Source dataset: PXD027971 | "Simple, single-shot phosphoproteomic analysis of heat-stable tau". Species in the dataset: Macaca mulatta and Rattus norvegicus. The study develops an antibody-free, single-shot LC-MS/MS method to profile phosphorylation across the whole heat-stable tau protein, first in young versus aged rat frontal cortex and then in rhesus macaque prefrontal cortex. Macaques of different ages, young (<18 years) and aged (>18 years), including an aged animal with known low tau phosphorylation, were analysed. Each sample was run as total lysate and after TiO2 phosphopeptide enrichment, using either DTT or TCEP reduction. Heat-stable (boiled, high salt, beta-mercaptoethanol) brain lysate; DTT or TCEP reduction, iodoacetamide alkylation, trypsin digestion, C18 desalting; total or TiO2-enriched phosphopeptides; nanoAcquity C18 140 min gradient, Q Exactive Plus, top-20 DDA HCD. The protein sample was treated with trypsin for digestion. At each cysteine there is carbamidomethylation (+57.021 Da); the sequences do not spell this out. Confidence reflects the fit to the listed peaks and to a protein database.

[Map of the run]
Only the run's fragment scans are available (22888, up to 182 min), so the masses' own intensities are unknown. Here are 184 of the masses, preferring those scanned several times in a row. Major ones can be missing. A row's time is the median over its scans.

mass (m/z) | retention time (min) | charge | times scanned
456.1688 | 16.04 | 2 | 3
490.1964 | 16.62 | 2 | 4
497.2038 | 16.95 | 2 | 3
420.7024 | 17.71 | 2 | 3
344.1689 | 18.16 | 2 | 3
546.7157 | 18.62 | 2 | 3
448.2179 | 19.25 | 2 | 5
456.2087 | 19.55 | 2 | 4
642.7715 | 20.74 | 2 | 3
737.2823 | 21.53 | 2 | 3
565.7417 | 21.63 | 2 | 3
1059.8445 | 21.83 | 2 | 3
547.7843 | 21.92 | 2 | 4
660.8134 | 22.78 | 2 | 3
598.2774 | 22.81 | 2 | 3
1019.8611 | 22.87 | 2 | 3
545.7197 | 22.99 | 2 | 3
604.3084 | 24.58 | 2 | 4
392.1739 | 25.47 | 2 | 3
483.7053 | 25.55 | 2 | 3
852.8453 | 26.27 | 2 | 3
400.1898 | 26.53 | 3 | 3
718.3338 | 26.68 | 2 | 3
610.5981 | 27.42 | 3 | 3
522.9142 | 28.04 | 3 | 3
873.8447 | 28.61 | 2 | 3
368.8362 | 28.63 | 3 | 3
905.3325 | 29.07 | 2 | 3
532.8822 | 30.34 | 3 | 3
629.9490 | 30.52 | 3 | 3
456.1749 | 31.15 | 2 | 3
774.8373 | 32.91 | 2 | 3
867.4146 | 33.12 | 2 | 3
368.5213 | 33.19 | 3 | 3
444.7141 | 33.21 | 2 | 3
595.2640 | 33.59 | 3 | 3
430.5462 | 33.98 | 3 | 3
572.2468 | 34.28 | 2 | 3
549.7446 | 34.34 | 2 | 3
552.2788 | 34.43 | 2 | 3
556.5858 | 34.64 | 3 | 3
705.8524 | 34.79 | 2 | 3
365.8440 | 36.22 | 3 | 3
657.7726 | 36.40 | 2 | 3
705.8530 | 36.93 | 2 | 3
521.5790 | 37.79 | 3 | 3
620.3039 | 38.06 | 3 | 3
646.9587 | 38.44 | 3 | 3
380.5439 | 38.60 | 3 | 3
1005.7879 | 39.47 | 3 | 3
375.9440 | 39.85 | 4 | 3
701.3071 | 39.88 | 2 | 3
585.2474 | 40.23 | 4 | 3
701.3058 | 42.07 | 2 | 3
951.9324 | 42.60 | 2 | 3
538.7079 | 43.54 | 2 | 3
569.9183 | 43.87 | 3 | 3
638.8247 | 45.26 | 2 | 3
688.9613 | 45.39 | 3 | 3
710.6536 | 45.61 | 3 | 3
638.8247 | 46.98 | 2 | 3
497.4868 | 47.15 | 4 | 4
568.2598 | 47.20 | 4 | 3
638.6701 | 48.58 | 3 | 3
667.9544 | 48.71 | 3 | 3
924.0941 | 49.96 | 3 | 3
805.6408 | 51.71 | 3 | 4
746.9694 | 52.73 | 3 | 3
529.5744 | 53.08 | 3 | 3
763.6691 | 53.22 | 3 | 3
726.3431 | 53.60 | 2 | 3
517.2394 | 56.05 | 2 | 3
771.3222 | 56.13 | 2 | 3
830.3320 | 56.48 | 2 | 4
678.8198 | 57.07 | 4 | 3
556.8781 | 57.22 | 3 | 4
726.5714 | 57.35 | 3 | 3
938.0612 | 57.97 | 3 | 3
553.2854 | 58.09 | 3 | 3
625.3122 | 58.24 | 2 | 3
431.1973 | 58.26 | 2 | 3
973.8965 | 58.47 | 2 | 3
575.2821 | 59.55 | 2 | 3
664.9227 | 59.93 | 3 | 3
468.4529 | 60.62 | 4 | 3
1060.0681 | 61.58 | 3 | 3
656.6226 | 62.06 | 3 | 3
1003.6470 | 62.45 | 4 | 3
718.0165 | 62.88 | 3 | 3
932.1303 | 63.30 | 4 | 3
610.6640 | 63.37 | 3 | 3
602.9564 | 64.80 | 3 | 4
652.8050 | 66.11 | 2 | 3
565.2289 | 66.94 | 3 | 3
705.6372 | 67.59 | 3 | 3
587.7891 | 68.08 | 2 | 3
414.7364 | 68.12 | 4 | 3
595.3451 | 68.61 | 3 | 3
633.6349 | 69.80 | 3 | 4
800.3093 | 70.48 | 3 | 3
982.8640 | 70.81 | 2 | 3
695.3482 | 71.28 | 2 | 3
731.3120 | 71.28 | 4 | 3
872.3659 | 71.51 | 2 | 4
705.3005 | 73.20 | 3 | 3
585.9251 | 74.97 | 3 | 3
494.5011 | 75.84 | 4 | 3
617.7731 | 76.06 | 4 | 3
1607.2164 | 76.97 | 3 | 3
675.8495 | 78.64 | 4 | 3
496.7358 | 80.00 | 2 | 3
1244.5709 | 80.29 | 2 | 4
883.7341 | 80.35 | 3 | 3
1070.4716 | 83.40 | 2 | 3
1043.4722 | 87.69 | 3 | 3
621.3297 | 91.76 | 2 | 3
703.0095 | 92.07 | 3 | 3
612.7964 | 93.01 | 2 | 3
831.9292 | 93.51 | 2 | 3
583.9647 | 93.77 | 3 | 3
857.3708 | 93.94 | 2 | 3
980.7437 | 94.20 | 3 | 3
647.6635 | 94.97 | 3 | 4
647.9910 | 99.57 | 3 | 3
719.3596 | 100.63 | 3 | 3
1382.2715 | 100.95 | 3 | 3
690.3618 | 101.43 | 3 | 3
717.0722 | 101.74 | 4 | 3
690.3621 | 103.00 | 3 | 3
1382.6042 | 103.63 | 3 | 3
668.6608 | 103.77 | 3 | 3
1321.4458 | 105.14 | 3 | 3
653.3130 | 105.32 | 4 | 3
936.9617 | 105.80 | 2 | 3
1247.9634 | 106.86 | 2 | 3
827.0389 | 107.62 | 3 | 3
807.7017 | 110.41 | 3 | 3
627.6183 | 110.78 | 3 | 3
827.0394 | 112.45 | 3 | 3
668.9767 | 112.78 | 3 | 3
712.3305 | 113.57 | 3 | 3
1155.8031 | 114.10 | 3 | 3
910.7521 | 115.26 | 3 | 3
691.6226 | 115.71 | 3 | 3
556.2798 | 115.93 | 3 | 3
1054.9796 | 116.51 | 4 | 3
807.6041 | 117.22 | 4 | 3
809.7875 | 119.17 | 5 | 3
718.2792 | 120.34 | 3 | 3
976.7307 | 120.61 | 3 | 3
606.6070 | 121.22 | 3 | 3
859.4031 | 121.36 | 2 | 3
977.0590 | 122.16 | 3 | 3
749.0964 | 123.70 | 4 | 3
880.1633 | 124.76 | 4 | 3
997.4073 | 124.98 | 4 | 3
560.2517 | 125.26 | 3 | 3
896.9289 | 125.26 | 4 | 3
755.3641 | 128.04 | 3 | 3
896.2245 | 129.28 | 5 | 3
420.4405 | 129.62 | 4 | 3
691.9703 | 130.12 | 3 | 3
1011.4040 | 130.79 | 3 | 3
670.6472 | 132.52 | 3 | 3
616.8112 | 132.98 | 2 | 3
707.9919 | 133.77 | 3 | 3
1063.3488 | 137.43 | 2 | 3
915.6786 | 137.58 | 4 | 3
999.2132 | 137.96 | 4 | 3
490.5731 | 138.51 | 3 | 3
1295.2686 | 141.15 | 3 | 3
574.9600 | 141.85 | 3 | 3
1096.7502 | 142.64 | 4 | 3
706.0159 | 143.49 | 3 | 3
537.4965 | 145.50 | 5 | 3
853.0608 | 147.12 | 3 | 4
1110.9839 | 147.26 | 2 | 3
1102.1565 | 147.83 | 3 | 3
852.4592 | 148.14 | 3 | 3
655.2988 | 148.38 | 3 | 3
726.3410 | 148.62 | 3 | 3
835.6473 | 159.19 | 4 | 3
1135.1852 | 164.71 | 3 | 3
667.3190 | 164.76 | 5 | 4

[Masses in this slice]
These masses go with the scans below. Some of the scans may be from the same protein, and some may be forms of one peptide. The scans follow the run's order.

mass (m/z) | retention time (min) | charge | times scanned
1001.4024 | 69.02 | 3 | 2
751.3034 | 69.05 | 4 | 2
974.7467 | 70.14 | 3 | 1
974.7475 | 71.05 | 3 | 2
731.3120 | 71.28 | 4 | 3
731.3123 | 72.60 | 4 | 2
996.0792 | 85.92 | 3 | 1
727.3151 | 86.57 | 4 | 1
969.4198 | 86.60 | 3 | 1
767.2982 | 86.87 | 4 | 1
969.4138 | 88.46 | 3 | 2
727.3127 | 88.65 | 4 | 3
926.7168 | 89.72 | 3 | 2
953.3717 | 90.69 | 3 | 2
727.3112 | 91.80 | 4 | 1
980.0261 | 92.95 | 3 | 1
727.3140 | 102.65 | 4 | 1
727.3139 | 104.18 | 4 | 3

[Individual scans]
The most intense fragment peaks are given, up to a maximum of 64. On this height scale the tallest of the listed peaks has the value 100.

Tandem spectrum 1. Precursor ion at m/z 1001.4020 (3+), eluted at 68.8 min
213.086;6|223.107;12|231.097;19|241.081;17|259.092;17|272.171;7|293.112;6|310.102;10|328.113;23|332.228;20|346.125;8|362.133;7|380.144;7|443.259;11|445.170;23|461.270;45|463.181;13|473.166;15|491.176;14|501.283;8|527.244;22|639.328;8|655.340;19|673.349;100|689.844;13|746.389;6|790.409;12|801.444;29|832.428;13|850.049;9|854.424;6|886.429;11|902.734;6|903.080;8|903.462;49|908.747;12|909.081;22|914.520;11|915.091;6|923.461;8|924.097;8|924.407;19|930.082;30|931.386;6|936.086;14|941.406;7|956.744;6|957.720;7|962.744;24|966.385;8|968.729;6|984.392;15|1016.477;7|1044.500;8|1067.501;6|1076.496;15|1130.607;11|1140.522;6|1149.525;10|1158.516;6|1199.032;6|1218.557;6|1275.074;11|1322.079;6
Proposed sequence: EESYES[Phospho]S[Phospho]GEHESLTM[Oxidation]ESLKPDEGKK
ID confidence: 65%
Competing matches: EES[Phospho]YES[Phospho]SGEHESLTM[Oxidation]ESLKPDEGKK (prob. 5%); EESYESS[Phospho]GEHES[Phospho]LTM[Oxidation]ESLKPDEGKK (prob. 5%); EESYES[Phospho]SGEHES[Phospho]LTM[Oxidation]ESLKPDEGKK (prob. 5%)
Source protein: Microtubule-associated protein 2 (Map2, P15146, Rattus norvegicus)
Matched peaks, taking the likeliest candidate: 213.086 internal PD; 231.097 a2; 241.081 b2-H2O; 259.092 b2; 293.112 internal YE; 328.113 b3-H2O; 332.228 y3; 346.125 b3; 362.133 internal ESY-H2O; 380.144 internal ESY; 443.259 y4-H2O; 461.270 y4; 491.176 b4-H2O; 501.283 y9²⁺; 527.244 internal PDEGK; 639.328 y11²⁺; 655.340 y6-H2O; 673.349 y6; 689.844 y12²⁺; 746.389 y13²⁺; 801.444 y7; 854.424 y15²⁺; 914.520 y8; 1130.607 y10

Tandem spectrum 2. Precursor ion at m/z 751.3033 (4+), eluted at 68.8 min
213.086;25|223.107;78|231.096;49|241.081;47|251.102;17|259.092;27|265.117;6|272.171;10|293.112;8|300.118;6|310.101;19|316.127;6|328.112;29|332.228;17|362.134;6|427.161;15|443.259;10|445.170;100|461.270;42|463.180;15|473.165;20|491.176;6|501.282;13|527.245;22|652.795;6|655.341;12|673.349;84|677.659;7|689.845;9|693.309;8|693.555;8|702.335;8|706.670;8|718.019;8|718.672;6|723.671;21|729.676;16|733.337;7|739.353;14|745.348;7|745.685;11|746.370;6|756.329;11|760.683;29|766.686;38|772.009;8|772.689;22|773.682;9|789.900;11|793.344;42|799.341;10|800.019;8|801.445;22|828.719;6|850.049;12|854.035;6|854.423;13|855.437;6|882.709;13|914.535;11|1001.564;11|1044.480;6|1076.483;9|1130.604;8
Proposed sequence: EESYES[Phospho]S[Phospho]GEHESLTM[Oxidation]ESLKPDEGKK
ID confidence: 40%
Competing matches: EES[Phospho]YES[Phospho]SGEHESLTM[Oxidation]ESLKPDEGKK (prob. 30%); EES[Phospho]YESS[Phospho]GEHESLTM[Oxidation]ESLKPDEGKK (prob. 25%)
Source protein: Microtubule-associated protein 2 (Map2, P15146, Rattus norvegicus)
Matched peaks, taking the likeliest candidate: 231.096 a2; 241.081 b2-H2O; 259.092 b2; 328.112 b3-H2O; 332.228 y3; 443.259 y4-H2O; 461.270 y4; 491.176 b4-H2O; 501.282 y9²⁺; 527.245 internal PDEGK; 655.341 y6-H2O; 673.349 y6; 677.659 y18³⁺; 689.845 y12²⁺; 789.900 y14²⁺; 801.445 y7; 854.423 y15²⁺; 914.535 y8; 1001.564 y9; 1130.604 y10

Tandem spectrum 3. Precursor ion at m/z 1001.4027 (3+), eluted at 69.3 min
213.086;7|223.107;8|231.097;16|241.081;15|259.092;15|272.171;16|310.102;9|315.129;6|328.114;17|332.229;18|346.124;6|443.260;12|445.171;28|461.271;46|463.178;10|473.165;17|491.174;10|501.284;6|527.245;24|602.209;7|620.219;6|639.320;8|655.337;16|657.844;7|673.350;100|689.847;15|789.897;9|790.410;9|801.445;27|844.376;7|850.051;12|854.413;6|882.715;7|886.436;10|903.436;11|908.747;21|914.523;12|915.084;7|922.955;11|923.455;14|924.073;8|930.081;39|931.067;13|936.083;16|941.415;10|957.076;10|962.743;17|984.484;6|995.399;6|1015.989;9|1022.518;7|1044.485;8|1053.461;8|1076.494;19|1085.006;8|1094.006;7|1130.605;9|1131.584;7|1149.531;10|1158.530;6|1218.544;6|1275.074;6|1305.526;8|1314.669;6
Proposed sequence: EES[Phospho]YES[Phospho]SGEHESLTM[Oxidation]ESLKPDEGKK
ID confidence: 50%
Competing matches: EES[Phospho]YESS[Phospho]GEHESLTM[Oxidation]ESLKPDEGKK (prob. 35%); EESYES[Phospho]S[Phospho]GEHESLTM[Oxidation]ESLKPDEGKK (prob. 15%)
Source protein: Microtubule-associated protein 2 (Map2, P15146, Rattus norvegicus)
Matched peaks, taking the likeliest candidate: 213.086 internal PD; 231.097 a2; 241.081 b2-H2O; 259.092 b2; 328.114 b3-H3PO4; 332.229 y3; 443.260 y4-H2O; 461.271 y4; 491.174 b4-H3PO4; 501.284 y9²⁺; 527.245 internal PDEGK; 620.219 b5-H3PO4; 639.320 y11²⁺; 655.337 y6-H2O; 657.844 y12-CH4SO²⁺; 673.350 y6; 689.847 y12²⁺; 789.897 y14²⁺; 801.445 y7; 914.523 y8; 922.955 y16²⁺; 923.455 y16²⁺ isotope; 995.399 precursor-H2O³⁺; 1015.989 y18²⁺; 1094.006 y20-H3PO4²⁺; 1130.605 y10; 1158.530 y21-H3PO4²⁺

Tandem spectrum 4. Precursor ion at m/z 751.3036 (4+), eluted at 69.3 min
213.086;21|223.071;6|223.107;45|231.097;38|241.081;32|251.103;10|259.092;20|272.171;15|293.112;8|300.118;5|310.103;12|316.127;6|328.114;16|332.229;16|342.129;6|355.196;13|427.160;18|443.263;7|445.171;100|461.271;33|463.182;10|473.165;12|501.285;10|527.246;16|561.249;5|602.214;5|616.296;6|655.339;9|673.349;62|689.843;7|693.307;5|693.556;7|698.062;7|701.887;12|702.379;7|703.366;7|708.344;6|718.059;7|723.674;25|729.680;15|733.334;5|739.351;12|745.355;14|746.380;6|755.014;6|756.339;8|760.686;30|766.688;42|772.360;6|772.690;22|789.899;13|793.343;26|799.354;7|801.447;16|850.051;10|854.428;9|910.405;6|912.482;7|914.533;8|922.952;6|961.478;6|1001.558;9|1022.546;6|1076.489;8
Proposed sequence: EES[Phospho]YES[Phospho]SGEHESLTM[Oxidation]ESLKPDEGKK
ID confidence: 35%
Competing matches: EESYES[Phospho]S[Phospho]GEHESLTM[Oxidation]ESLKPDEGKK (prob. 30%); EES[Phospho]YESS[Phospho]GEHESLTM[Oxidation]ESLKPDEGKK (prob. 25%)
Source protein: Microtubule-associated protein 2 (Map2, P15146, Rattus norvegicus)
Matched peaks, taking the likeliest candidate: 231.097 a2; 241.081 b2-H2O; 259.092 b2; 328.114 b3-H3PO4; 332.229 y3; 342.129 internal PDE; 443.263 y4-H2O; 461.271 y4; 501.285 y9²⁺; 527.246 internal PDEGK; 655.339 y6-H2O; 673.349 y6; 689.843 y12²⁺; 746.380 y13²⁺; 789.899 y14²⁺; 801.447 y7; 854.428 y15²⁺; 914.533 y8; 922.952 y16²⁺; 1001.558 y9

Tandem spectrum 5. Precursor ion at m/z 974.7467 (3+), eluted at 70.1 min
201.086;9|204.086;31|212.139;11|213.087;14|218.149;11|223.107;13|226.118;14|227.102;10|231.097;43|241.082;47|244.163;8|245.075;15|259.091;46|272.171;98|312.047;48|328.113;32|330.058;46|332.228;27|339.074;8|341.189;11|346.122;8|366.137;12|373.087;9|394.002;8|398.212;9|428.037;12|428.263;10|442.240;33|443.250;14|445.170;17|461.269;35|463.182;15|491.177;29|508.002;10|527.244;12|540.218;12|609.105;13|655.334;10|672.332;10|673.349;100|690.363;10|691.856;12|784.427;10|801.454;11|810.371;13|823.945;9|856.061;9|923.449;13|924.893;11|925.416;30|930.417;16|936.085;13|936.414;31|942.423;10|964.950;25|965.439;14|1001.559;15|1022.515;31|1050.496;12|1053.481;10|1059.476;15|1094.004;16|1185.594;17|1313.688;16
Proposed sequence: EESYESS[Phospho]GEHESLTM[Oxidation]ESLKPDEGKK
ID confidence: 35%
Competing matches: EESYESSGEHES[Phospho]LTM[Oxidation]ESLKPDEGKK (prob. 30%); EESYESSGEHESLT[Phospho]M[Oxidation]ESLKPDEGKK (prob. 20%); other (prob. 15%)
Source protein: Microtubule-associated protein 2 (Map2, P15146, Rattus norvegicus)
Matched peaks, taking the likeliest candidate: 231.097 a2; 241.082 b2-H2O; 259.091 b2; 328.113 b3-H2O; 332.228 y3; 346.122 b3; 461.269 y4; 491.177 b4-H2O; 527.244 internal PDEGK; 655.334 y6-H2O; 673.349 y6; 1001.559 y9; 1050.496 y19-H3PO4²⁺; 1094.004 y20-H3PO4²⁺

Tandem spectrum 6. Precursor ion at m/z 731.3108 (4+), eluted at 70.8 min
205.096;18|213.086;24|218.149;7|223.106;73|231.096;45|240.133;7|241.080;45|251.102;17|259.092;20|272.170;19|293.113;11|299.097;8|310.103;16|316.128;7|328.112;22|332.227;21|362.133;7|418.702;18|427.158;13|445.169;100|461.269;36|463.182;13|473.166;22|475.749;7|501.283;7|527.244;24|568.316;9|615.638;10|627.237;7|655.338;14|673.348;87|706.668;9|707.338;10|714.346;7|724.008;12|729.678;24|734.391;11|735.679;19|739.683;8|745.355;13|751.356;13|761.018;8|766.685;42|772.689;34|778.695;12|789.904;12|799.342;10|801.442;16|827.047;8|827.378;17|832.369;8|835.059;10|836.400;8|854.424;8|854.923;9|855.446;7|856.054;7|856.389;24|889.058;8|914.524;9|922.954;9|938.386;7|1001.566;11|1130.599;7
Proposed sequence: EESYES[Phospho]SGEHESLTM[Oxidation]ESLKPDEGKK
ID confidence: 40%
Competing matches: EES[Phospho]YESSGEHESLTM[Oxidation]ESLKPDEGKK (prob. 30%); EESYESS[Phospho]GEHESLTM[Oxidation]ESLKPDEGKK (prob. 20%)
Source protein: Microtubule-associated protein 2 (Map2, P15146, Rattus norvegicus)
Matched peaks, taking the likeliest candidate: 231.096 a2; 241.080 b2-H2O; 259.092 b2; 328.112 b3-H2O; 332.227 y3; 461.269 y4; 501.283 y9²⁺; 527.244 internal PDEGK; 615.638 y16³⁺; 655.338 y6-H2O; 673.348 y6; 706.668 y19³⁺; 789.904 y14²⁺; 801.442 y7; 854.424 y15²⁺; 854.923 y15²⁺ isotope; 914.524 y8; 922.954 y16²⁺; 1001.566 y9; 1130.599 y10

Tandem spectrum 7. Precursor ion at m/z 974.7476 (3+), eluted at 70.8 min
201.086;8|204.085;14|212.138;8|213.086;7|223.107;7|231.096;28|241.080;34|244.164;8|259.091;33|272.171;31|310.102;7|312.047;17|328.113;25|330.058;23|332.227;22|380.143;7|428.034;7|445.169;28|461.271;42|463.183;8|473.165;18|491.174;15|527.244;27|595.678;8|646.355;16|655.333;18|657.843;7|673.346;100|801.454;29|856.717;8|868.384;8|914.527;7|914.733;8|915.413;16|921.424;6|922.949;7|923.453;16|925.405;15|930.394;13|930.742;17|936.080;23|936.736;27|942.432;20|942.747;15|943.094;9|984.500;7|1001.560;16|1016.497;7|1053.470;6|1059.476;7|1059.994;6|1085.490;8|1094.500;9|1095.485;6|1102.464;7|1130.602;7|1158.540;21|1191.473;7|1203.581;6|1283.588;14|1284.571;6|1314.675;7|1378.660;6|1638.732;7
Proposed sequence: EESYES[Phospho]SGEHESLTM[Oxidation]ESLKPDEGKK
ID confidence: 40%
Competing matches: EESYESS[Phospho]GEHESLTM[Oxidation]ESLKPDEGKK (prob. 35%); EES[Phospho]YESSGEHESLTM[Oxidation]ESLKPDEGKK (prob. 10%); other (prob. 15%)
Source protein: Microtubule-associated protein 2 (Map2, P15146, Rattus norvegicus)
Matched peaks, taking the likeliest candidate: 213.086 internal PD; 231.096 a2; 241.080 b2-H2O; 259.091 b2; 328.113 b3-H2O; 332.227 y3; 380.143 internal ESY; 461.271 y4; 491.174 b4-H2O; 527.244 internal PDEGK; 655.333 y6-H2O; 673.346 y6; 801.454 y7; 914.527 y8; 922.949 y16²⁺; 1001.560 y9; 1130.602 y10; 1158.540 y21-H3PO4²⁺; 1283.588 y23-H3PO4²⁺

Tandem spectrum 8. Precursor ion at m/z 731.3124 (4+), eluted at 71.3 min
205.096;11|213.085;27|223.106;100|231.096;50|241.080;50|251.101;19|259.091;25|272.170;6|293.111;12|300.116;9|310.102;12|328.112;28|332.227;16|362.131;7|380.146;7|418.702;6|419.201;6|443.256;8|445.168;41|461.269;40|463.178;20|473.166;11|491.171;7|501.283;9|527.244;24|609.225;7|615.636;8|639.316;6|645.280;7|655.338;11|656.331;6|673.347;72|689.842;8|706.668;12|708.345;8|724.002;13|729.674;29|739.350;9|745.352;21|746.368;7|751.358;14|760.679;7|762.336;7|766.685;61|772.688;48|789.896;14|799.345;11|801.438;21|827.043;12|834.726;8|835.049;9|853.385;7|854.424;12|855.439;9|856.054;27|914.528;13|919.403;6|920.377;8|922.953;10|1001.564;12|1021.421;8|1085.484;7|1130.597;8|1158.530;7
Proposed sequence: EESYES[Phospho]SGEHESLTM[Oxidation]ESLKPDEGKK
ID confidence: 50%
Competing matches: EESYESS[Phospho]GEHESLTM[Oxidation]ESLKPDEGKK (prob. 40%); EES[Phospho]YESSGEHESLTM[Oxidation]ESLKPDEGKK (prob. 5%)
Source protein: Microtubule-associated protein 2 (Map2, P15146, Rattus norvegicus)
Matched peaks, taking the likeliest candidate: 213.085 internal PD; 223.106 internal SY-CO; 231.096 a2; 241.080 b2-H2O; 251.101 internal SY; 259.091 b2; 293.111 internal YE; 328.112 b3-H2O; 332.227 y3; 362.131 internal ESY-H2O; 380.146 internal ESY; 443.256 y4-H2O; 461.269 y4; 491.171 b4-H2O; 501.283 y9²⁺; 527.244 internal PDEGK; 615.636 y16³⁺; 639.316 y11²⁺; 655.338 y6-H2O; 656.331 y6-NH3; 673.347 y6; 689.842 y12²⁺; 706.668 y19³⁺; 762.336 y20³⁺; 789.896 y14²⁺; 801.438 y7; 854.424 y15²⁺; 914.528 y8; 922.953 y16²⁺; 1001.564 y9; 1130.597 y10; 1158.530 y21-H3PO4²⁺

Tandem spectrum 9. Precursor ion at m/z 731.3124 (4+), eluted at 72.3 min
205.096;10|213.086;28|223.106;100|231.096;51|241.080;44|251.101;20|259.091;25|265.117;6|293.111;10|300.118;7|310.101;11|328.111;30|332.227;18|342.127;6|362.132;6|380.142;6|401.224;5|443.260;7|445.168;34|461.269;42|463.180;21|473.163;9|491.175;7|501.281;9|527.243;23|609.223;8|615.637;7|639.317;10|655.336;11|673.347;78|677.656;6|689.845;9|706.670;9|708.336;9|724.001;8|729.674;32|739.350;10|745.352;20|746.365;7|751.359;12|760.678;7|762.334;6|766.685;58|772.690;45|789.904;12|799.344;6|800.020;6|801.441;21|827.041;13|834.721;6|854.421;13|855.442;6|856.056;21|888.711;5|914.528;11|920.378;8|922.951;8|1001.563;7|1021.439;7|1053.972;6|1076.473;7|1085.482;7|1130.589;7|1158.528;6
Proposed sequence: EESYES[Phospho]SGEHESLTM[Oxidation]ESLKPDEGKK
ID confidence: 45%
Competing matches: EESYESS[Phospho]GEHESLTM[Oxidation]ESLKPDEGKK (prob. 45%); EES[Phospho]YESSGEHESLTM[Oxidation]ESLKPDEGKK (prob. 10%)
Source protein: Microtubule-associated protein 2 (Map2, P15146, Rattus norvegicus)
Matched peaks, taking the likeliest candidate: 213.086 internal PD; 223.106 internal SY-CO; 231.096 a2; 241.080 b2-H2O; 251.101 internal SY; 259.091 b2; 265.117 internal YE-CO; 293.111 internal YE; 328.111 b3-H2O; 332.227 y3; 342.127 internal PDE; 362.132 internal ESY-H2O; 380.142 internal ESY; 401.224 y7²⁺; 443.260 y4-H2O; 461.269 y4; 491.175 b4-H2O; 501.281 y9²⁺; 527.243 internal PDEGK; 615.637 y16³⁺; 639.317 y11²⁺; 655.336 y6-H2O; 673.347 y6; 677.656 y18³⁺; 689.845 y12²⁺; 706.670 y19³⁺; 762.334 y20³⁺; 789.904 y14²⁺; 801.441 y7; 854.421 y15²⁺; 888.711 y23³⁺; 914.528 y8; 922.951 y16²⁺; 1001.563 y9; 1130.589 y10; 1158.528 y21-H3PO4²⁺

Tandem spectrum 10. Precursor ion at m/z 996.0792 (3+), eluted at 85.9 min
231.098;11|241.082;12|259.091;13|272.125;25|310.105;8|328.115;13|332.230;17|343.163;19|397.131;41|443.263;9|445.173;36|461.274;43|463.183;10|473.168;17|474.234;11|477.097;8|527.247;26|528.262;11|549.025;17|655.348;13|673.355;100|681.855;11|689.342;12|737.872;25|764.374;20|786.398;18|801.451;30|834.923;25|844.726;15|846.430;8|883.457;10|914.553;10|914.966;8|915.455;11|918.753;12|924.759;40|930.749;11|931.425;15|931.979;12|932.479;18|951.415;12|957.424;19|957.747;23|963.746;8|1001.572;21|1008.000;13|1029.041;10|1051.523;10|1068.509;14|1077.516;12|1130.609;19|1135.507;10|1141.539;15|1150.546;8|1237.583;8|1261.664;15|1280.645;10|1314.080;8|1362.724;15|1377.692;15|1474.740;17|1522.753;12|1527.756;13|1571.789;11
Proposed sequence: EES[Phospho]YES[Phospho]SGEHESLTMESLKPDEGKK
ID confidence: 70%
Competing matches: EES[Phospho]YESS[Phospho]GEHESLTMESLKPDEGKK (prob. 10%); EESY[Phospho]ES[Phospho]SGEHESLTMESLKPDEGKK (prob. 10%); other (prob. 10%)
Source protein: Microtubule-associated protein 2 (Map2, P15146, Rattus norvegicus)
Matched peaks, taking the likeliest candidate: 231.098 a2; 241.082 b2-H2O; 259.091 b2; 328.115 b3-H3PO4; 332.230 y3; 443.263 y4-H2O; 461.274 y4; 527.247 internal PDEGK; 655.348 y6-H2O; 673.355 y6; 681.855 y12²⁺; 801.451 y7; 846.430 y15²⁺; 914.553 y8; 914.966 y16²⁺; 1001.572 y9; 1008.000 y18²⁺; 1051.523 y19²⁺; 1130.609 y10; 1150.546 y21-H3PO4²⁺; 1261.664 y11; 1362.724 y12

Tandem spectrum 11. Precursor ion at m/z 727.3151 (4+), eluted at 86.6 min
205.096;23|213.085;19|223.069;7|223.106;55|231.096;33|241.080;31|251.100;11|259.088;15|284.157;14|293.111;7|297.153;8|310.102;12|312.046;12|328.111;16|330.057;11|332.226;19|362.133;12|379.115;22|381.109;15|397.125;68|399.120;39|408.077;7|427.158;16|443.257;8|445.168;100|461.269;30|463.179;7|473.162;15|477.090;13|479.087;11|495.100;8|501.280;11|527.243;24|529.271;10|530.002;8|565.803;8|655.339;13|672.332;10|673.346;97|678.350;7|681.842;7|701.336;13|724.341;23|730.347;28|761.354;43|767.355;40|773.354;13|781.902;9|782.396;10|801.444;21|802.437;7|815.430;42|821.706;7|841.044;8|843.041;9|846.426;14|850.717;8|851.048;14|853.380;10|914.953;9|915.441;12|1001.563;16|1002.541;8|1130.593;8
Proposed sequence: EES[Phospho]YESSGEHESLTMESLKPDEGKK
ID confidence: 60%
Competing matches: EESYES[Phospho]SGEHESLTMESLKPDEGKK (prob. 20%); EESYESS[Phospho]GEHESLTMESLKPDEGKK (prob. 10%); EESY[Phospho]ESSGEHESLTMESLKPDEGKK (prob. 5%)
Source protein: Microtubule-associated protein 2 (Map2, P15146, Rattus norvegicus)
Matched peaks, taking the likeliest candidate: 231.096 a2; 241.080 b2-H2O; 259.088 b2; 328.111 b3-H3PO4; 332.226 y3; 362.133 internal TME; 408.077 b3-H2O; 443.257 y4-H2O; 461.269 y4; 501.280 y9²⁺; 527.243 internal PDEGK; 565.803 y10²⁺; 655.339 y6-H2O; 672.332 y18³⁺; 673.346 y6; 681.842 y12²⁺; 701.336 y19³⁺; 730.347 y20³⁺; 773.354 y21³⁺; 781.902 y14²⁺; 801.444 y7; 846.426 y15²⁺; 914.953 y16²⁺; 1001.563 y9; 1130.593 y10

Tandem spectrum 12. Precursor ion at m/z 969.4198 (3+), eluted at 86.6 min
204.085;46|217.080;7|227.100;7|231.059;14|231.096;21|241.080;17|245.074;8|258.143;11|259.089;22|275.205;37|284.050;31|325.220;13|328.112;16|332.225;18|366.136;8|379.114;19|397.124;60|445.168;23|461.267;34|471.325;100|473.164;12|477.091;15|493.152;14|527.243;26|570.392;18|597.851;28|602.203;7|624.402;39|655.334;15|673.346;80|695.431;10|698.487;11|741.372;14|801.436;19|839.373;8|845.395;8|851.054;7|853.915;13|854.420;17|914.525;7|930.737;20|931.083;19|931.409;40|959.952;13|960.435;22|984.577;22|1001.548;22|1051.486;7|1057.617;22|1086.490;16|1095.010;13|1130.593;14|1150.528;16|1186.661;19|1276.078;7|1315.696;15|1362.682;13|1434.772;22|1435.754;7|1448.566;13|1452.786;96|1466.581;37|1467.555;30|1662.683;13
Proposed sequence: EES[Phospho]YESSGEHESLTMESLKPDEGKK
ID confidence: 55%
Competing matches: EESYES[Phospho]SGEHESLTMESLKPDEGKK (prob. 15%); EESY[Phospho]ESSGEHESLTMESLKPDEGKK (prob. 10%); other (prob. 20%)
Source protein: Microtubule-associated protein 2 (Map2, P15146, Rattus norvegicus)
Matched peaks, taking the likeliest candidate: 231.096 a2; 241.080 b2-H2O; 259.089 b2; 275.205 y2; 328.112 b3-H3PO4; 332.225 y3; 461.267 y4; 527.243 internal PDEGK; 655.334 y6-H2O; 673.346 y6; 801.436 y7; 914.525 y8; 1001.548 y9; 1051.486 y19²⁺; 1086.490 y20-NH3²⁺; 1095.010 y20²⁺; 1130.593 y10; 1150.528 y21-H2O²⁺; 1362.682 y12

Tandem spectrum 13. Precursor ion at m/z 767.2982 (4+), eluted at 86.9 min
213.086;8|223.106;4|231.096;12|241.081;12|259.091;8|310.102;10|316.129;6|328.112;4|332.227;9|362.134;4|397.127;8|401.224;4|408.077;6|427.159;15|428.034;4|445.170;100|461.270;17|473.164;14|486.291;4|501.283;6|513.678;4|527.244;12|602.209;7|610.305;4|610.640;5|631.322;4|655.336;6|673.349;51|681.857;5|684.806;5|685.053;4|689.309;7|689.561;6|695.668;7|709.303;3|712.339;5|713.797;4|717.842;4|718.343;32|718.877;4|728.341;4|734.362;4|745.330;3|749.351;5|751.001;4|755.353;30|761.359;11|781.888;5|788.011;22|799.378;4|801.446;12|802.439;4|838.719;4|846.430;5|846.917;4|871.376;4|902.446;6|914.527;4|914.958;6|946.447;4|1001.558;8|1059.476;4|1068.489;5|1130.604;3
Proposed sequence: EES[Phospho]YES[Phospho]S[Phospho]GEHESLTMESLKPDEGKK
ID confidence: 65%
Competing matches: EES[Phospho]Y[Phospho]ES[Phospho]SGEHESLTMESLKPDEGKK (prob. 10%); EES[Phospho]Y[Phospho]ESS[Phospho]GEHESLTMESLKPDEGKK (prob. 10%); other (prob. 15%)
Source protein: Microtubule-associated protein 2 (Map2, P15146, Rattus norvegicus)
Matched peaks, taking the likeliest candidate: 231.096 a2; 241.081 b2-H2O; 259.091 b2; 328.112 b3-H3PO4; 332.227 y3; 362.134 internal TME; 401.224 y7²⁺; 408.077 b3-H2O; 461.270 y4; 501.283 y9²⁺; 527.244 internal PDEGK; 610.305 y16³⁺; 610.640 y16³⁺ isotope; 631.322 y11²⁺; 655.336 y6-H2O; 673.349 y6; 681.857 y12²⁺; 801.446 y7; 846.430 y15²⁺; 914.527 y8; 914.958 y16²⁺; 1001.558 y9; 1130.604 y10

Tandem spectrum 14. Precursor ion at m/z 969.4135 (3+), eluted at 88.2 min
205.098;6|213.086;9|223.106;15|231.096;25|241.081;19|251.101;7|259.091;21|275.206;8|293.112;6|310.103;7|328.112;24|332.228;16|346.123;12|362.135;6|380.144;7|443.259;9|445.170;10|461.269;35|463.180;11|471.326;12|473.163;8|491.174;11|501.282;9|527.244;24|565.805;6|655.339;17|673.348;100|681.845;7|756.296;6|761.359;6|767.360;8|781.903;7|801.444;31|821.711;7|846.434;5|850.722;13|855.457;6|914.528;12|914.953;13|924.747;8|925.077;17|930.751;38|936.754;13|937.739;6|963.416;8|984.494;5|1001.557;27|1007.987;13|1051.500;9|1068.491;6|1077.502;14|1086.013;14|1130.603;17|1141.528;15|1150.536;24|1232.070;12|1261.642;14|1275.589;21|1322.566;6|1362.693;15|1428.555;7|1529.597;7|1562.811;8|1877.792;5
Proposed sequence: EESYES[Phospho]SGEHESLTMESLKPDEGKK
ID confidence: 90%
Competing matches: EESYESS[Phospho]GEHESLTMESLKPDEGKK (prob. 5%)
Source protein: Microtubule-associated protein 2 (Map2, P15146, Rattus norvegicus)
Matched peaks, taking the likeliest candidate: 213.086 internal PD; 223.106 internal SY-CO; 231.096 a2; 241.081 b2-H2O; 251.101 internal SY; 259.091 b2; 275.206 y2; 293.112 internal YE; 328.112 b3-H2O; 332.228 y3; 346.123 b3; 362.135 internal TME; 380.144 internal ESY; 443.259 y4-H2O; 461.269 y4; 491.174 b4-H2O; 501.282 y9²⁺; 527.244 internal PDEGK; 565.805 y10²⁺; 655.339 y6-H2O; 673.348 y6; 681.845 y12²⁺; 781.903 y14²⁺; 801.444 y7; 846.434 y15²⁺; 914.528 y8; 914.953 y16²⁺; 936.754 precursor-H3PO4³⁺; 963.416 precursor-H2O³⁺; 1001.557 y9; 1007.987 y18²⁺; 1051.500 y19²⁺; 1086.013 y20-H3PO4²⁺; 1130.603 y10; 1150.536 y21-H3PO4²⁺; 1232.070 y22-H3PO4²⁺; 1261.642 y11; 1275.589 y23-H3PO4²⁺; 1362.693 y12; 1562.811 y14

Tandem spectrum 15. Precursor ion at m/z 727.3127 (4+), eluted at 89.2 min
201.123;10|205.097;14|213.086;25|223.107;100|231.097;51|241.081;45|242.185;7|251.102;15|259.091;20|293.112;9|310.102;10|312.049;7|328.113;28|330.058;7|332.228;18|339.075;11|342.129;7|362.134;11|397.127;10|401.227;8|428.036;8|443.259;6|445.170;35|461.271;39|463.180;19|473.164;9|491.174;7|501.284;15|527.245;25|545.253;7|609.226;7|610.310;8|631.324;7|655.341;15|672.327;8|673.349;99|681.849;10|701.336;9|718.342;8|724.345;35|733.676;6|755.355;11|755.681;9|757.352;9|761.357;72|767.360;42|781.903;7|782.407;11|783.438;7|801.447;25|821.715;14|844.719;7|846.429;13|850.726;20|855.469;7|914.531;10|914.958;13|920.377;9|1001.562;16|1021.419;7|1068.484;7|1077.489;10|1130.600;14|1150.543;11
Proposed sequence: EESYES[Phospho]SGEHESLTMESLKPDEGKK
ID confidence: 45%
Competing matches: EESYESS[Phospho]GEHESLTMESLKPDEGKK (prob. 40%); EES[Phospho]YESSGEHESLTMESLKPDEGKK (prob. 15%)
Source protein: Microtubule-associated protein 2 (Map2, P15146, Rattus norvegicus)
Matched peaks, taking the likeliest candidate: 201.123 internal SL; 213.086 internal PD; 223.107 internal SY-CO; 231.097 a2; 241.081 b2-H2O; 242.185 internal LK; 251.102 internal SY; 259.091 b2; 293.112 internal YE; 328.113 b3-H2O; 332.228 y3; 342.129 internal PDE; 401.227 y7²⁺; 443.259 y4-H2O; 461.271 y4; 491.174 b4-H2O; 501.284 y9²⁺; 527.245 internal PDEGK; 610.310 y16³⁺; 631.324 y11²⁺; 655.341 y6-H2O; 672.327 y18³⁺; 673.349 y6; 681.849 y12²⁺; 701.336 y19³⁺; 781.903 y14²⁺; 782.407 y14²⁺ isotope; 783.438 y7-H2O; 801.447 y7; 846.429 y15²⁺; 914.531 y8; 914.958 y16²⁺; 1001.562 y9; 1130.600 y10; 1150.543 y21-H3PO4²⁺

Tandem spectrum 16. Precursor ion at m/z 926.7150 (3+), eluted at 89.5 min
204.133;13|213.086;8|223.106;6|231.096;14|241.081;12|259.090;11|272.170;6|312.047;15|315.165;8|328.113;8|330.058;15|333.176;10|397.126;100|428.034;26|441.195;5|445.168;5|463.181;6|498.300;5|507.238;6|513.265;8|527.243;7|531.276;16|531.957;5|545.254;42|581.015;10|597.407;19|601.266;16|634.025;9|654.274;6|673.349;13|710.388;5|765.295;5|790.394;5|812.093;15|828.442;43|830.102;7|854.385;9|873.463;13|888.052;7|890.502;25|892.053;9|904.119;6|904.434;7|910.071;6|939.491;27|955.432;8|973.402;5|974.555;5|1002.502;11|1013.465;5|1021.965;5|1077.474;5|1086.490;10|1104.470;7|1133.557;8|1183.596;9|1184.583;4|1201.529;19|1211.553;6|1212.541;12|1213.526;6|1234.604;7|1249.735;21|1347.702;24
Proposed sequence: EESYES[Phospho]SGEHESLTMESLKPDEGK
ID confidence: 40%
Competing matches: EESYESSGEHES[Phospho]LTMESLKPDEGK (prob. 35%); EESYESS[Phospho]GEHESLTMESLKPDEGK (prob. 25%)
Source protein: Microtubule-associated protein 2 (Map2, P15146, Rattus norvegicus)
Matched peaks, taking the likeliest candidate: 204.133 y2; 231.096 a2; 241.081 b2-H2O; 259.090 b2; 315.165 y3-H2O; 328.113 b3-H2O; 333.176 y3; 527.243 y5-H2O; 545.254 y5; 673.349 y6; 873.463 y8; 1002.502 y9; 1021.965 y19-H3PO4²⁺; 1086.490 y20-H3PO4²⁺; 1133.557 y10; 1211.553 y22-H3PO4²⁺; 1234.604 y11

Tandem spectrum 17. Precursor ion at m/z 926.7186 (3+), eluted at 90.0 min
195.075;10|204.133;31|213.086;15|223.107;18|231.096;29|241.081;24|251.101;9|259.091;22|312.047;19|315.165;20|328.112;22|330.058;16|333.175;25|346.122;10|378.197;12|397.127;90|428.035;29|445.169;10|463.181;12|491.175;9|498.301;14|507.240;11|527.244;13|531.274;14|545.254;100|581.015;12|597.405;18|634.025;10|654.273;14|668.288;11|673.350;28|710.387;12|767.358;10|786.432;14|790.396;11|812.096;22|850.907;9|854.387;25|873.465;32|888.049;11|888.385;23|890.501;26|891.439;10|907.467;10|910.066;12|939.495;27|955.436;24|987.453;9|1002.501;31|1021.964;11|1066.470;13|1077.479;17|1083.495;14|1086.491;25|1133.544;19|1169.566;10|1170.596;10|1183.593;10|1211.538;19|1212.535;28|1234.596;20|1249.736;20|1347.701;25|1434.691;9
Against scan 14, the neutral mass is about 128.08 Da lighter. Recurring here: scan 14's b2 and b3. Shifted by that mass: scan 14's y4 to 333.175 (y3 here), y6 to 545.254 (y5 here), y7 to 673.350 (y6 here), y8 to 786.432 (y7 here), y9 to 873.465 (y8 here).
Proposed sequence: EESYES[Phospho]SGEHESLTMESLKPDEGK
ID confidence: 95%
Competing matches: EESYESS[Phospho]GEHESLTMESLKPDEGK (prob. 5%)
Source protein: Microtubule-associated protein 2 (Map2, P15146, Rattus norvegicus)
Matched peaks, taking the likeliest candidate: 204.133 y2; 213.086 internal PD; 223.107 internal SY-CO; 231.096 a2; 241.081 b2-H2O; 251.101 internal SY; 259.091 b2; 315.165 y3-H2O; 328.112 b3-H2O; 333.175 y3; 346.122 b3; 491.175 b4-H2O; 527.244 y5-H2O; 545.254 y5; 673.350 y6; 786.432 y7; 850.907 y15²⁺; 873.465 y8; 987.453 y18²⁺; 1002.501 y9; 1021.964 y19-H3PO4²⁺; 1086.491 y20-H3PO4²⁺; 1133.544 y10; 1211.538 y22-H3PO4²⁺; 1234.596 y11

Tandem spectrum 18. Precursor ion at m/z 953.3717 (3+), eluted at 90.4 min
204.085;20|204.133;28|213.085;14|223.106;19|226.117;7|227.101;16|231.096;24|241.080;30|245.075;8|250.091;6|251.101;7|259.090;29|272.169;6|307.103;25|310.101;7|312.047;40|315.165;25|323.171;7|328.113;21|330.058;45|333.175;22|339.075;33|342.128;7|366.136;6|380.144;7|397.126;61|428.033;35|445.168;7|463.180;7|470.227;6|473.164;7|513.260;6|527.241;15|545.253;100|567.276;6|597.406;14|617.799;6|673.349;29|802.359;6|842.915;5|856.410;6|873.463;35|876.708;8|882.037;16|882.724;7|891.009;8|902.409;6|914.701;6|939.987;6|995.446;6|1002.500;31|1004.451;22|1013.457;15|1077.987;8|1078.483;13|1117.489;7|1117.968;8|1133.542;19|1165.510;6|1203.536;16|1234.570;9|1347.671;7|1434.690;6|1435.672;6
Proposed sequence: EES[Phospho]YES[Phospho]SGEHESLTMESLKPDEGK
ID confidence: 35%
Competing matches: EESYES[Phospho]S[Phospho]GEHESLTMESLKPDEGK (prob. 20%); EES[Phospho]YESS[Phospho]GEHESLTMESLKPDEGK (prob. 15%); EES[Phospho]Y[Phospho]ESSGEHESLTMESLKPDEGK (prob. 5%); other (prob. 25%)
Source protein: Microtubule-associated protein 2 (Map2, P15146, Rattus norvegicus), if the peptide is right
Matched peaks, taking the likeliest candidate: 204.133 y2; 213.085 internal PD; 231.096 a2; 241.080 b2-H2O; 245.075 internal DE; 259.090 b2; 315.165 y3-H2O; 328.113 b3-H3PO4; 333.175 y3; 342.128 internal PDE; 527.241 y5-H2O; 545.253 y5; 567.276 y10²⁺; 617.799 y11²⁺; 673.349 y6; 873.463 y8; 1002.500 y9; 1133.542 y10; 1347.671 y12

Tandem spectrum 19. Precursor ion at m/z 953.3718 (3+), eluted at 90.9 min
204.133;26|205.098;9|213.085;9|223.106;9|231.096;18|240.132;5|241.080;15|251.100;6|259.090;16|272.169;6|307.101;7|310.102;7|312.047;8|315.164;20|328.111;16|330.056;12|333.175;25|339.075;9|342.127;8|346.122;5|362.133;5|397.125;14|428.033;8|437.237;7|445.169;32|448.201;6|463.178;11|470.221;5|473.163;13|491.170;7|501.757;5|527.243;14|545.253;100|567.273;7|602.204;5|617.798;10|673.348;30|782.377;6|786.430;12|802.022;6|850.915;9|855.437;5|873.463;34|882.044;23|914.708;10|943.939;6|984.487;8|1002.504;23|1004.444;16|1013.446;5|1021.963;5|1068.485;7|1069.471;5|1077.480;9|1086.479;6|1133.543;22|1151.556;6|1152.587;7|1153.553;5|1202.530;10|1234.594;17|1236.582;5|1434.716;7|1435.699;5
Proposed sequence: EES[Phospho]YES[Phospho]SGEHESLTMESLKPDEGK
ID confidence: 45%
Competing matches: EES[Phospho]YESS[Phospho]GEHESLTMESLKPDEGK (prob. 30%); EESY[Phospho]ES[Phospho]SGEHESLTMESLKPDEGK (prob. 10%); EESY[Phospho]ESS[Phospho]GEHESLTMESLKPDEGK (prob. 5%)
Source protein: Microtubule-associated protein 2 (Map2, P15146, Rattus norvegicus)
Matched peaks, taking the likeliest candidate: 204.133 y2; 213.085 internal PD; 231.096 a2; 241.080 b2-H2O; 259.090 b2; 315.164 y3-H2O; 328.111 b3-H3PO4; 333.175 y3; 342.127 internal PDE; 362.133 internal TME; 437.237 y8²⁺; 448.201 y4; 470.221 internal KPDE; 491.170 b4-H3PO4; 501.757 y9²⁺; 527.243 y5-H2O; 545.253 y5; 567.273 y10²⁺; 617.798 y11²⁺; 673.348 y6; 782.377 y14²⁺; 786.430 y7; 873.463 y8; 943.939 y17²⁺; 984.487 y9-H2O; 1002.504 y9; 1021.963 y19-H3PO4²⁺; 1086.479 y20-H3PO4²⁺; 1133.543 y10; 1234.594 y11; 1434.716 y13

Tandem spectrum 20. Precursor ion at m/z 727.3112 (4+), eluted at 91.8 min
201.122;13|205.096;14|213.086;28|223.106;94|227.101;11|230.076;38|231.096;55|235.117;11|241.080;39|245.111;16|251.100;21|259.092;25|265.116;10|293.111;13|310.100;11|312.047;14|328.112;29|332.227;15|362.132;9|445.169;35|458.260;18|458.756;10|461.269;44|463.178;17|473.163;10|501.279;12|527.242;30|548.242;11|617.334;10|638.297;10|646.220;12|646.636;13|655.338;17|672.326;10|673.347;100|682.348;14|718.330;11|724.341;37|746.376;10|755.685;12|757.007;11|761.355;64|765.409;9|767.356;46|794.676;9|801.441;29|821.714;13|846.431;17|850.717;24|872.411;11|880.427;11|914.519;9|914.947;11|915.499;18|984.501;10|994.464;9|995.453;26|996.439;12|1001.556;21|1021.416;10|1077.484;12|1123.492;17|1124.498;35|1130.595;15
Proposed sequence: EESYES[Phospho]SGEHESLTMESLKPDEGKK
ID confidence: 40%
Competing matches: EES[Phospho]YESSGEHESLTMESLKPDEGKK (prob. 30%); EESYESS[Phospho]GEHESLTMESLKPDEGKK (prob. 20%); EESY[Phospho]ESSGEHESLTMESLKPDEGKK (prob. 5%)
Source protein: Microtubule-associated protein 2 (Map2, P15146, Rattus norvegicus)
Matched peaks, taking the likeliest candidate: 231.096 a2; 241.080 b2-H2O; 259.092 b2; 328.112 b3-H2O; 332.227 y3; 458.260 internal ESLK; 461.269 y4; 501.279 y9²⁺; 527.242 internal PDEGK; 655.338 y6-H2O; 672.326 y18³⁺; 673.347 y6; 757.007 y20³⁺; 801.441 y7; 846.431 y15²⁺; 914.519 y8; 914.947 y16²⁺; 1001.556 y9; 1130.595 y10

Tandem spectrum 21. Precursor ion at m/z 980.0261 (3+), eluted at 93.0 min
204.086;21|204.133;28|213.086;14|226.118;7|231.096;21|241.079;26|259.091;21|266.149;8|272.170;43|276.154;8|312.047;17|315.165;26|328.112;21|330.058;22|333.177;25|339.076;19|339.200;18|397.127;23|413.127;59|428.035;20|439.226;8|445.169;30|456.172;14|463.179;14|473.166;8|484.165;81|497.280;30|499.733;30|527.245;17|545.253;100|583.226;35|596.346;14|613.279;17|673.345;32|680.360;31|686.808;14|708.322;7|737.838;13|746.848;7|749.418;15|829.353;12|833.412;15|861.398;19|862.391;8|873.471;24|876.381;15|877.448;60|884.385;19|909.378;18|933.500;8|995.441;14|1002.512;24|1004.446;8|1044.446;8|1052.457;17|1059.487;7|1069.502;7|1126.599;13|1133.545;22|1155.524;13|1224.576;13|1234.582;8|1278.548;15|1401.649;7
Proposed sequence: EES[Phospho]YES[Phospho]SGEHES[Phospho]LTMESLKPDEGK
ID confidence: 20%
Competing matches: EES[Phospho]YES[Phospho]S[Phospho]GEHESLTMESLKPDEGK (prob. 20%); EESYES[Phospho]S[Phospho]GEHES[Phospho]LTMESLKPDEGK (prob. 15%); EES[Phospho]YESS[Phospho]GEHES[Phospho]LTMESLKPDEGK (prob. 10%); other (prob. 35%)
Source protein: Microtubule-associated protein 2 (Map2, P15146, Rattus norvegicus), if the peptide is right
Matched peaks, taking the likeliest candidate: 204.133 y2; 231.096 a2; 241.079 b2-H2O; 259.091 b2; 315.165 y3-H2O; 328.112 b3-H3PO4; 333.177 y3; 527.245 y5-H2O; 545.253 y5; 673.345 y6; 873.471 y8; 1002.512 y9; 1133.545 y10; 1234.582 y11

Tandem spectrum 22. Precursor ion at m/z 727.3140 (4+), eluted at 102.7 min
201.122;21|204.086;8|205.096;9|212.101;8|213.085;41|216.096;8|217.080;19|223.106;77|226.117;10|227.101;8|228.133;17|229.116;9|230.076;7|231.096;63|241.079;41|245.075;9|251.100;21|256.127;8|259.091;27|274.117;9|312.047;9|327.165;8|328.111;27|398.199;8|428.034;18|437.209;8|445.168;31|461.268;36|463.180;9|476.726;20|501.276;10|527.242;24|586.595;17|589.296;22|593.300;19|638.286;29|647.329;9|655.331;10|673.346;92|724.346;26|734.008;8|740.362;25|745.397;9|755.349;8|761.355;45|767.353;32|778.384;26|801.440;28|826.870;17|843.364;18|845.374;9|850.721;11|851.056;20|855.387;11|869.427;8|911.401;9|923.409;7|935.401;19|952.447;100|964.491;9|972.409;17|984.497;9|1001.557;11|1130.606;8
Proposed sequence: EESYES[Phospho]SGEHESLTMESLKPDEGKK
ID confidence: 25%
Competing matches: EES[Phospho]YESSGEHESLTMESLKPDEGKK (prob. 20%); EESYESS[Phospho]GEHESLTMESLKPDEGKK (prob. 15%); EESYESSGEHESLT[Phospho]MESLKPDEGKK (prob. 10%); other (prob. 30%)
Source protein: Microtubule-associated protein 2 (Map2, P15146, Rattus norvegicus), if the peptide is right
Matched peaks, taking the likeliest candidate: 231.096 a2; 241.079 b2-H2O; 259.091 b2; 328.111 b3-H2O; 461.268 y4; 501.276 y9²⁺; 527.242 internal PDEGK; 655.331 y6-H2O; 673.346 y6; 801.440 y7; 1001.557 y9; 1130.606 y10
Likely also present: IGGDAATTVNNNTPDFGFGGQK [z=3] - 228.133 b3; 593.300 y6; 740.362 y7; 855.387 y8; 952.447 y9

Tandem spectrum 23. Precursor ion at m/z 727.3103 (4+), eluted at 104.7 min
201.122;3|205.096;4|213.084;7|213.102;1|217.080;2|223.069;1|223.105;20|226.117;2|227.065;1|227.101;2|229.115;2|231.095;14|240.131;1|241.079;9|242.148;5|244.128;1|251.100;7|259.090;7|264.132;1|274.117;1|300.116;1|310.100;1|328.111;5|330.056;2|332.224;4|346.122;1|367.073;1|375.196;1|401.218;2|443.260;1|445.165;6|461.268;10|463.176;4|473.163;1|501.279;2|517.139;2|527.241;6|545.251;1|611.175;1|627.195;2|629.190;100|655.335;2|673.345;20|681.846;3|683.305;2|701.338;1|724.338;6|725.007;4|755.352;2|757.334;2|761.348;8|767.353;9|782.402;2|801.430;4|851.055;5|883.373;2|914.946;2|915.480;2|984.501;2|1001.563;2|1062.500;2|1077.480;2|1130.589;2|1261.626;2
Proposed sequence: EESYES[Phospho]SGEHESLTMESLKPDEGKK
ID confidence: 40%
Competing matches: EESYESS[Phospho]GEHESLTMESLKPDEGKK (prob. 25%); EESY[Phospho]ESSGEHESLTMESLKPDEGKK (prob. 10%); EES[Phospho]YESSGEHESLTMESLKPDEGKK (prob. 5%); other (prob. 20%)
Source protein: Microtubule-associated protein 2 (Map2, P15146, Rattus norvegicus), if the peptide is right
Matched peaks, taking the likeliest candidate: 231.095 a2; 241.079 b2-H2O; 259.090 b2; 328.111 b3-H2O; 332.224 y3; 346.122 b3; 401.218 y7²⁺; 443.260 y4-H2O; 461.268 y4; 501.279 y9²⁺; 527.241 internal PDEGK; 655.335 y6-H2O; 673.345 y6; 681.846 y12²⁺; 701.338 y19³⁺; 801.430 y7; 883.373 y23³⁺; 914.946 y16²⁺; 1001.563 y9; 1130.589 y10; 1261.626 y11

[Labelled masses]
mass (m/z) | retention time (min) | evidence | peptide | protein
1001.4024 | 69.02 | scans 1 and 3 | EESYES[Phospho]S[Phospho]GEHESLTM[Oxidation]ESLKPDEGKK (site uncertain) | Map2
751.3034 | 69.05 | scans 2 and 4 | EESYES[Phospho]S[Phospho]GEHESLTM[Oxidation]ESLKPDEGKK (site uncertain) | Map2
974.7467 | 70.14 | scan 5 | EESYESS[Phospho]GEHESLTM[Oxidation]ESLKPDEGKK (site uncertain) | Map2
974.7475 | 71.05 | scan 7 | EESYES[Phospho]SGEHESLTM[Oxidation]ESLKPDEGKK (site uncertain) | Map2
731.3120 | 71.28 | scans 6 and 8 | EESYES[Phospho]SGEHESLTM[Oxidation]ESLKPDEGKK (site uncertain) | Map2
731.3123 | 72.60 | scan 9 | EESYES[Phospho]SGEHESLTM[Oxidation]ESLKPDEGKK (site uncertain) | Map2
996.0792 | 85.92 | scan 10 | EES[Phospho]YES[Phospho]SGEHESLTMESLKPDEGKK (site uncertain) | Map2
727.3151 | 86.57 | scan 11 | EES[Phospho]YESSGEHESLTMESLKPDEGKK (site uncertain) | Map2
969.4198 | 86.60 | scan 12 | EES[Phospho]YESSGEHESLTMESLKPDEGKK (site uncertain) | Map2
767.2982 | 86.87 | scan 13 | EES[Phospho]YES[Phospho]S[Phospho]GEHESLTMESLKPDEGKK (site uncertain) | Map2
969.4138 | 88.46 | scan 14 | EESYES[Phospho]SGEHESLTMESLKPDEGKK (site uncertain) | Map2
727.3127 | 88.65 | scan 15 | EESYES[Phospho]SGEHESLTMESLKPDEGKK (site uncertain) | Map2
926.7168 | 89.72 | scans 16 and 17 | EESYES[Phospho]SGEHESLTMESLKPDEGK (site uncertain) | Map2
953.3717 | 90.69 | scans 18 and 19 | EES[Phospho]YES[Phospho]SGEHESLTMESLKPDEGK (site uncertain) | Map2
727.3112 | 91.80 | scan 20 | EESYES[Phospho]SGEHESLTMESLKPDEGKK (site uncertain) | Map2
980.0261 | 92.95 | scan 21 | EES[Phospho]YES[Phospho]SGEHES[Phospho]LTMESLKPDEGK (only a guess) | Map2, if the peptide is right
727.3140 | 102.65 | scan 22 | EESYES[Phospho]SGEHESLTMESLKPDEGKK (only a guess) | Map2, if the peptide is right
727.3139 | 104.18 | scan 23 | EESYES[Phospho]SGEHESLTMESLKPDEGKK (only a guess) | Map2, if the peptide is right

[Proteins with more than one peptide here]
- Scans 1, 2, 3, 4, 5, 6, 7, 8, 9, 10, 11, 12, 13, 14, 15, 16, 17, 19 and 20: 2 peptides of Microtubule-associated protein 2 (Map2, P15146, Rattus norvegicus). These scans cover residues 1135-1159 of its 1861 residues. Scans 18, 21, 22 and 23 may belong here too.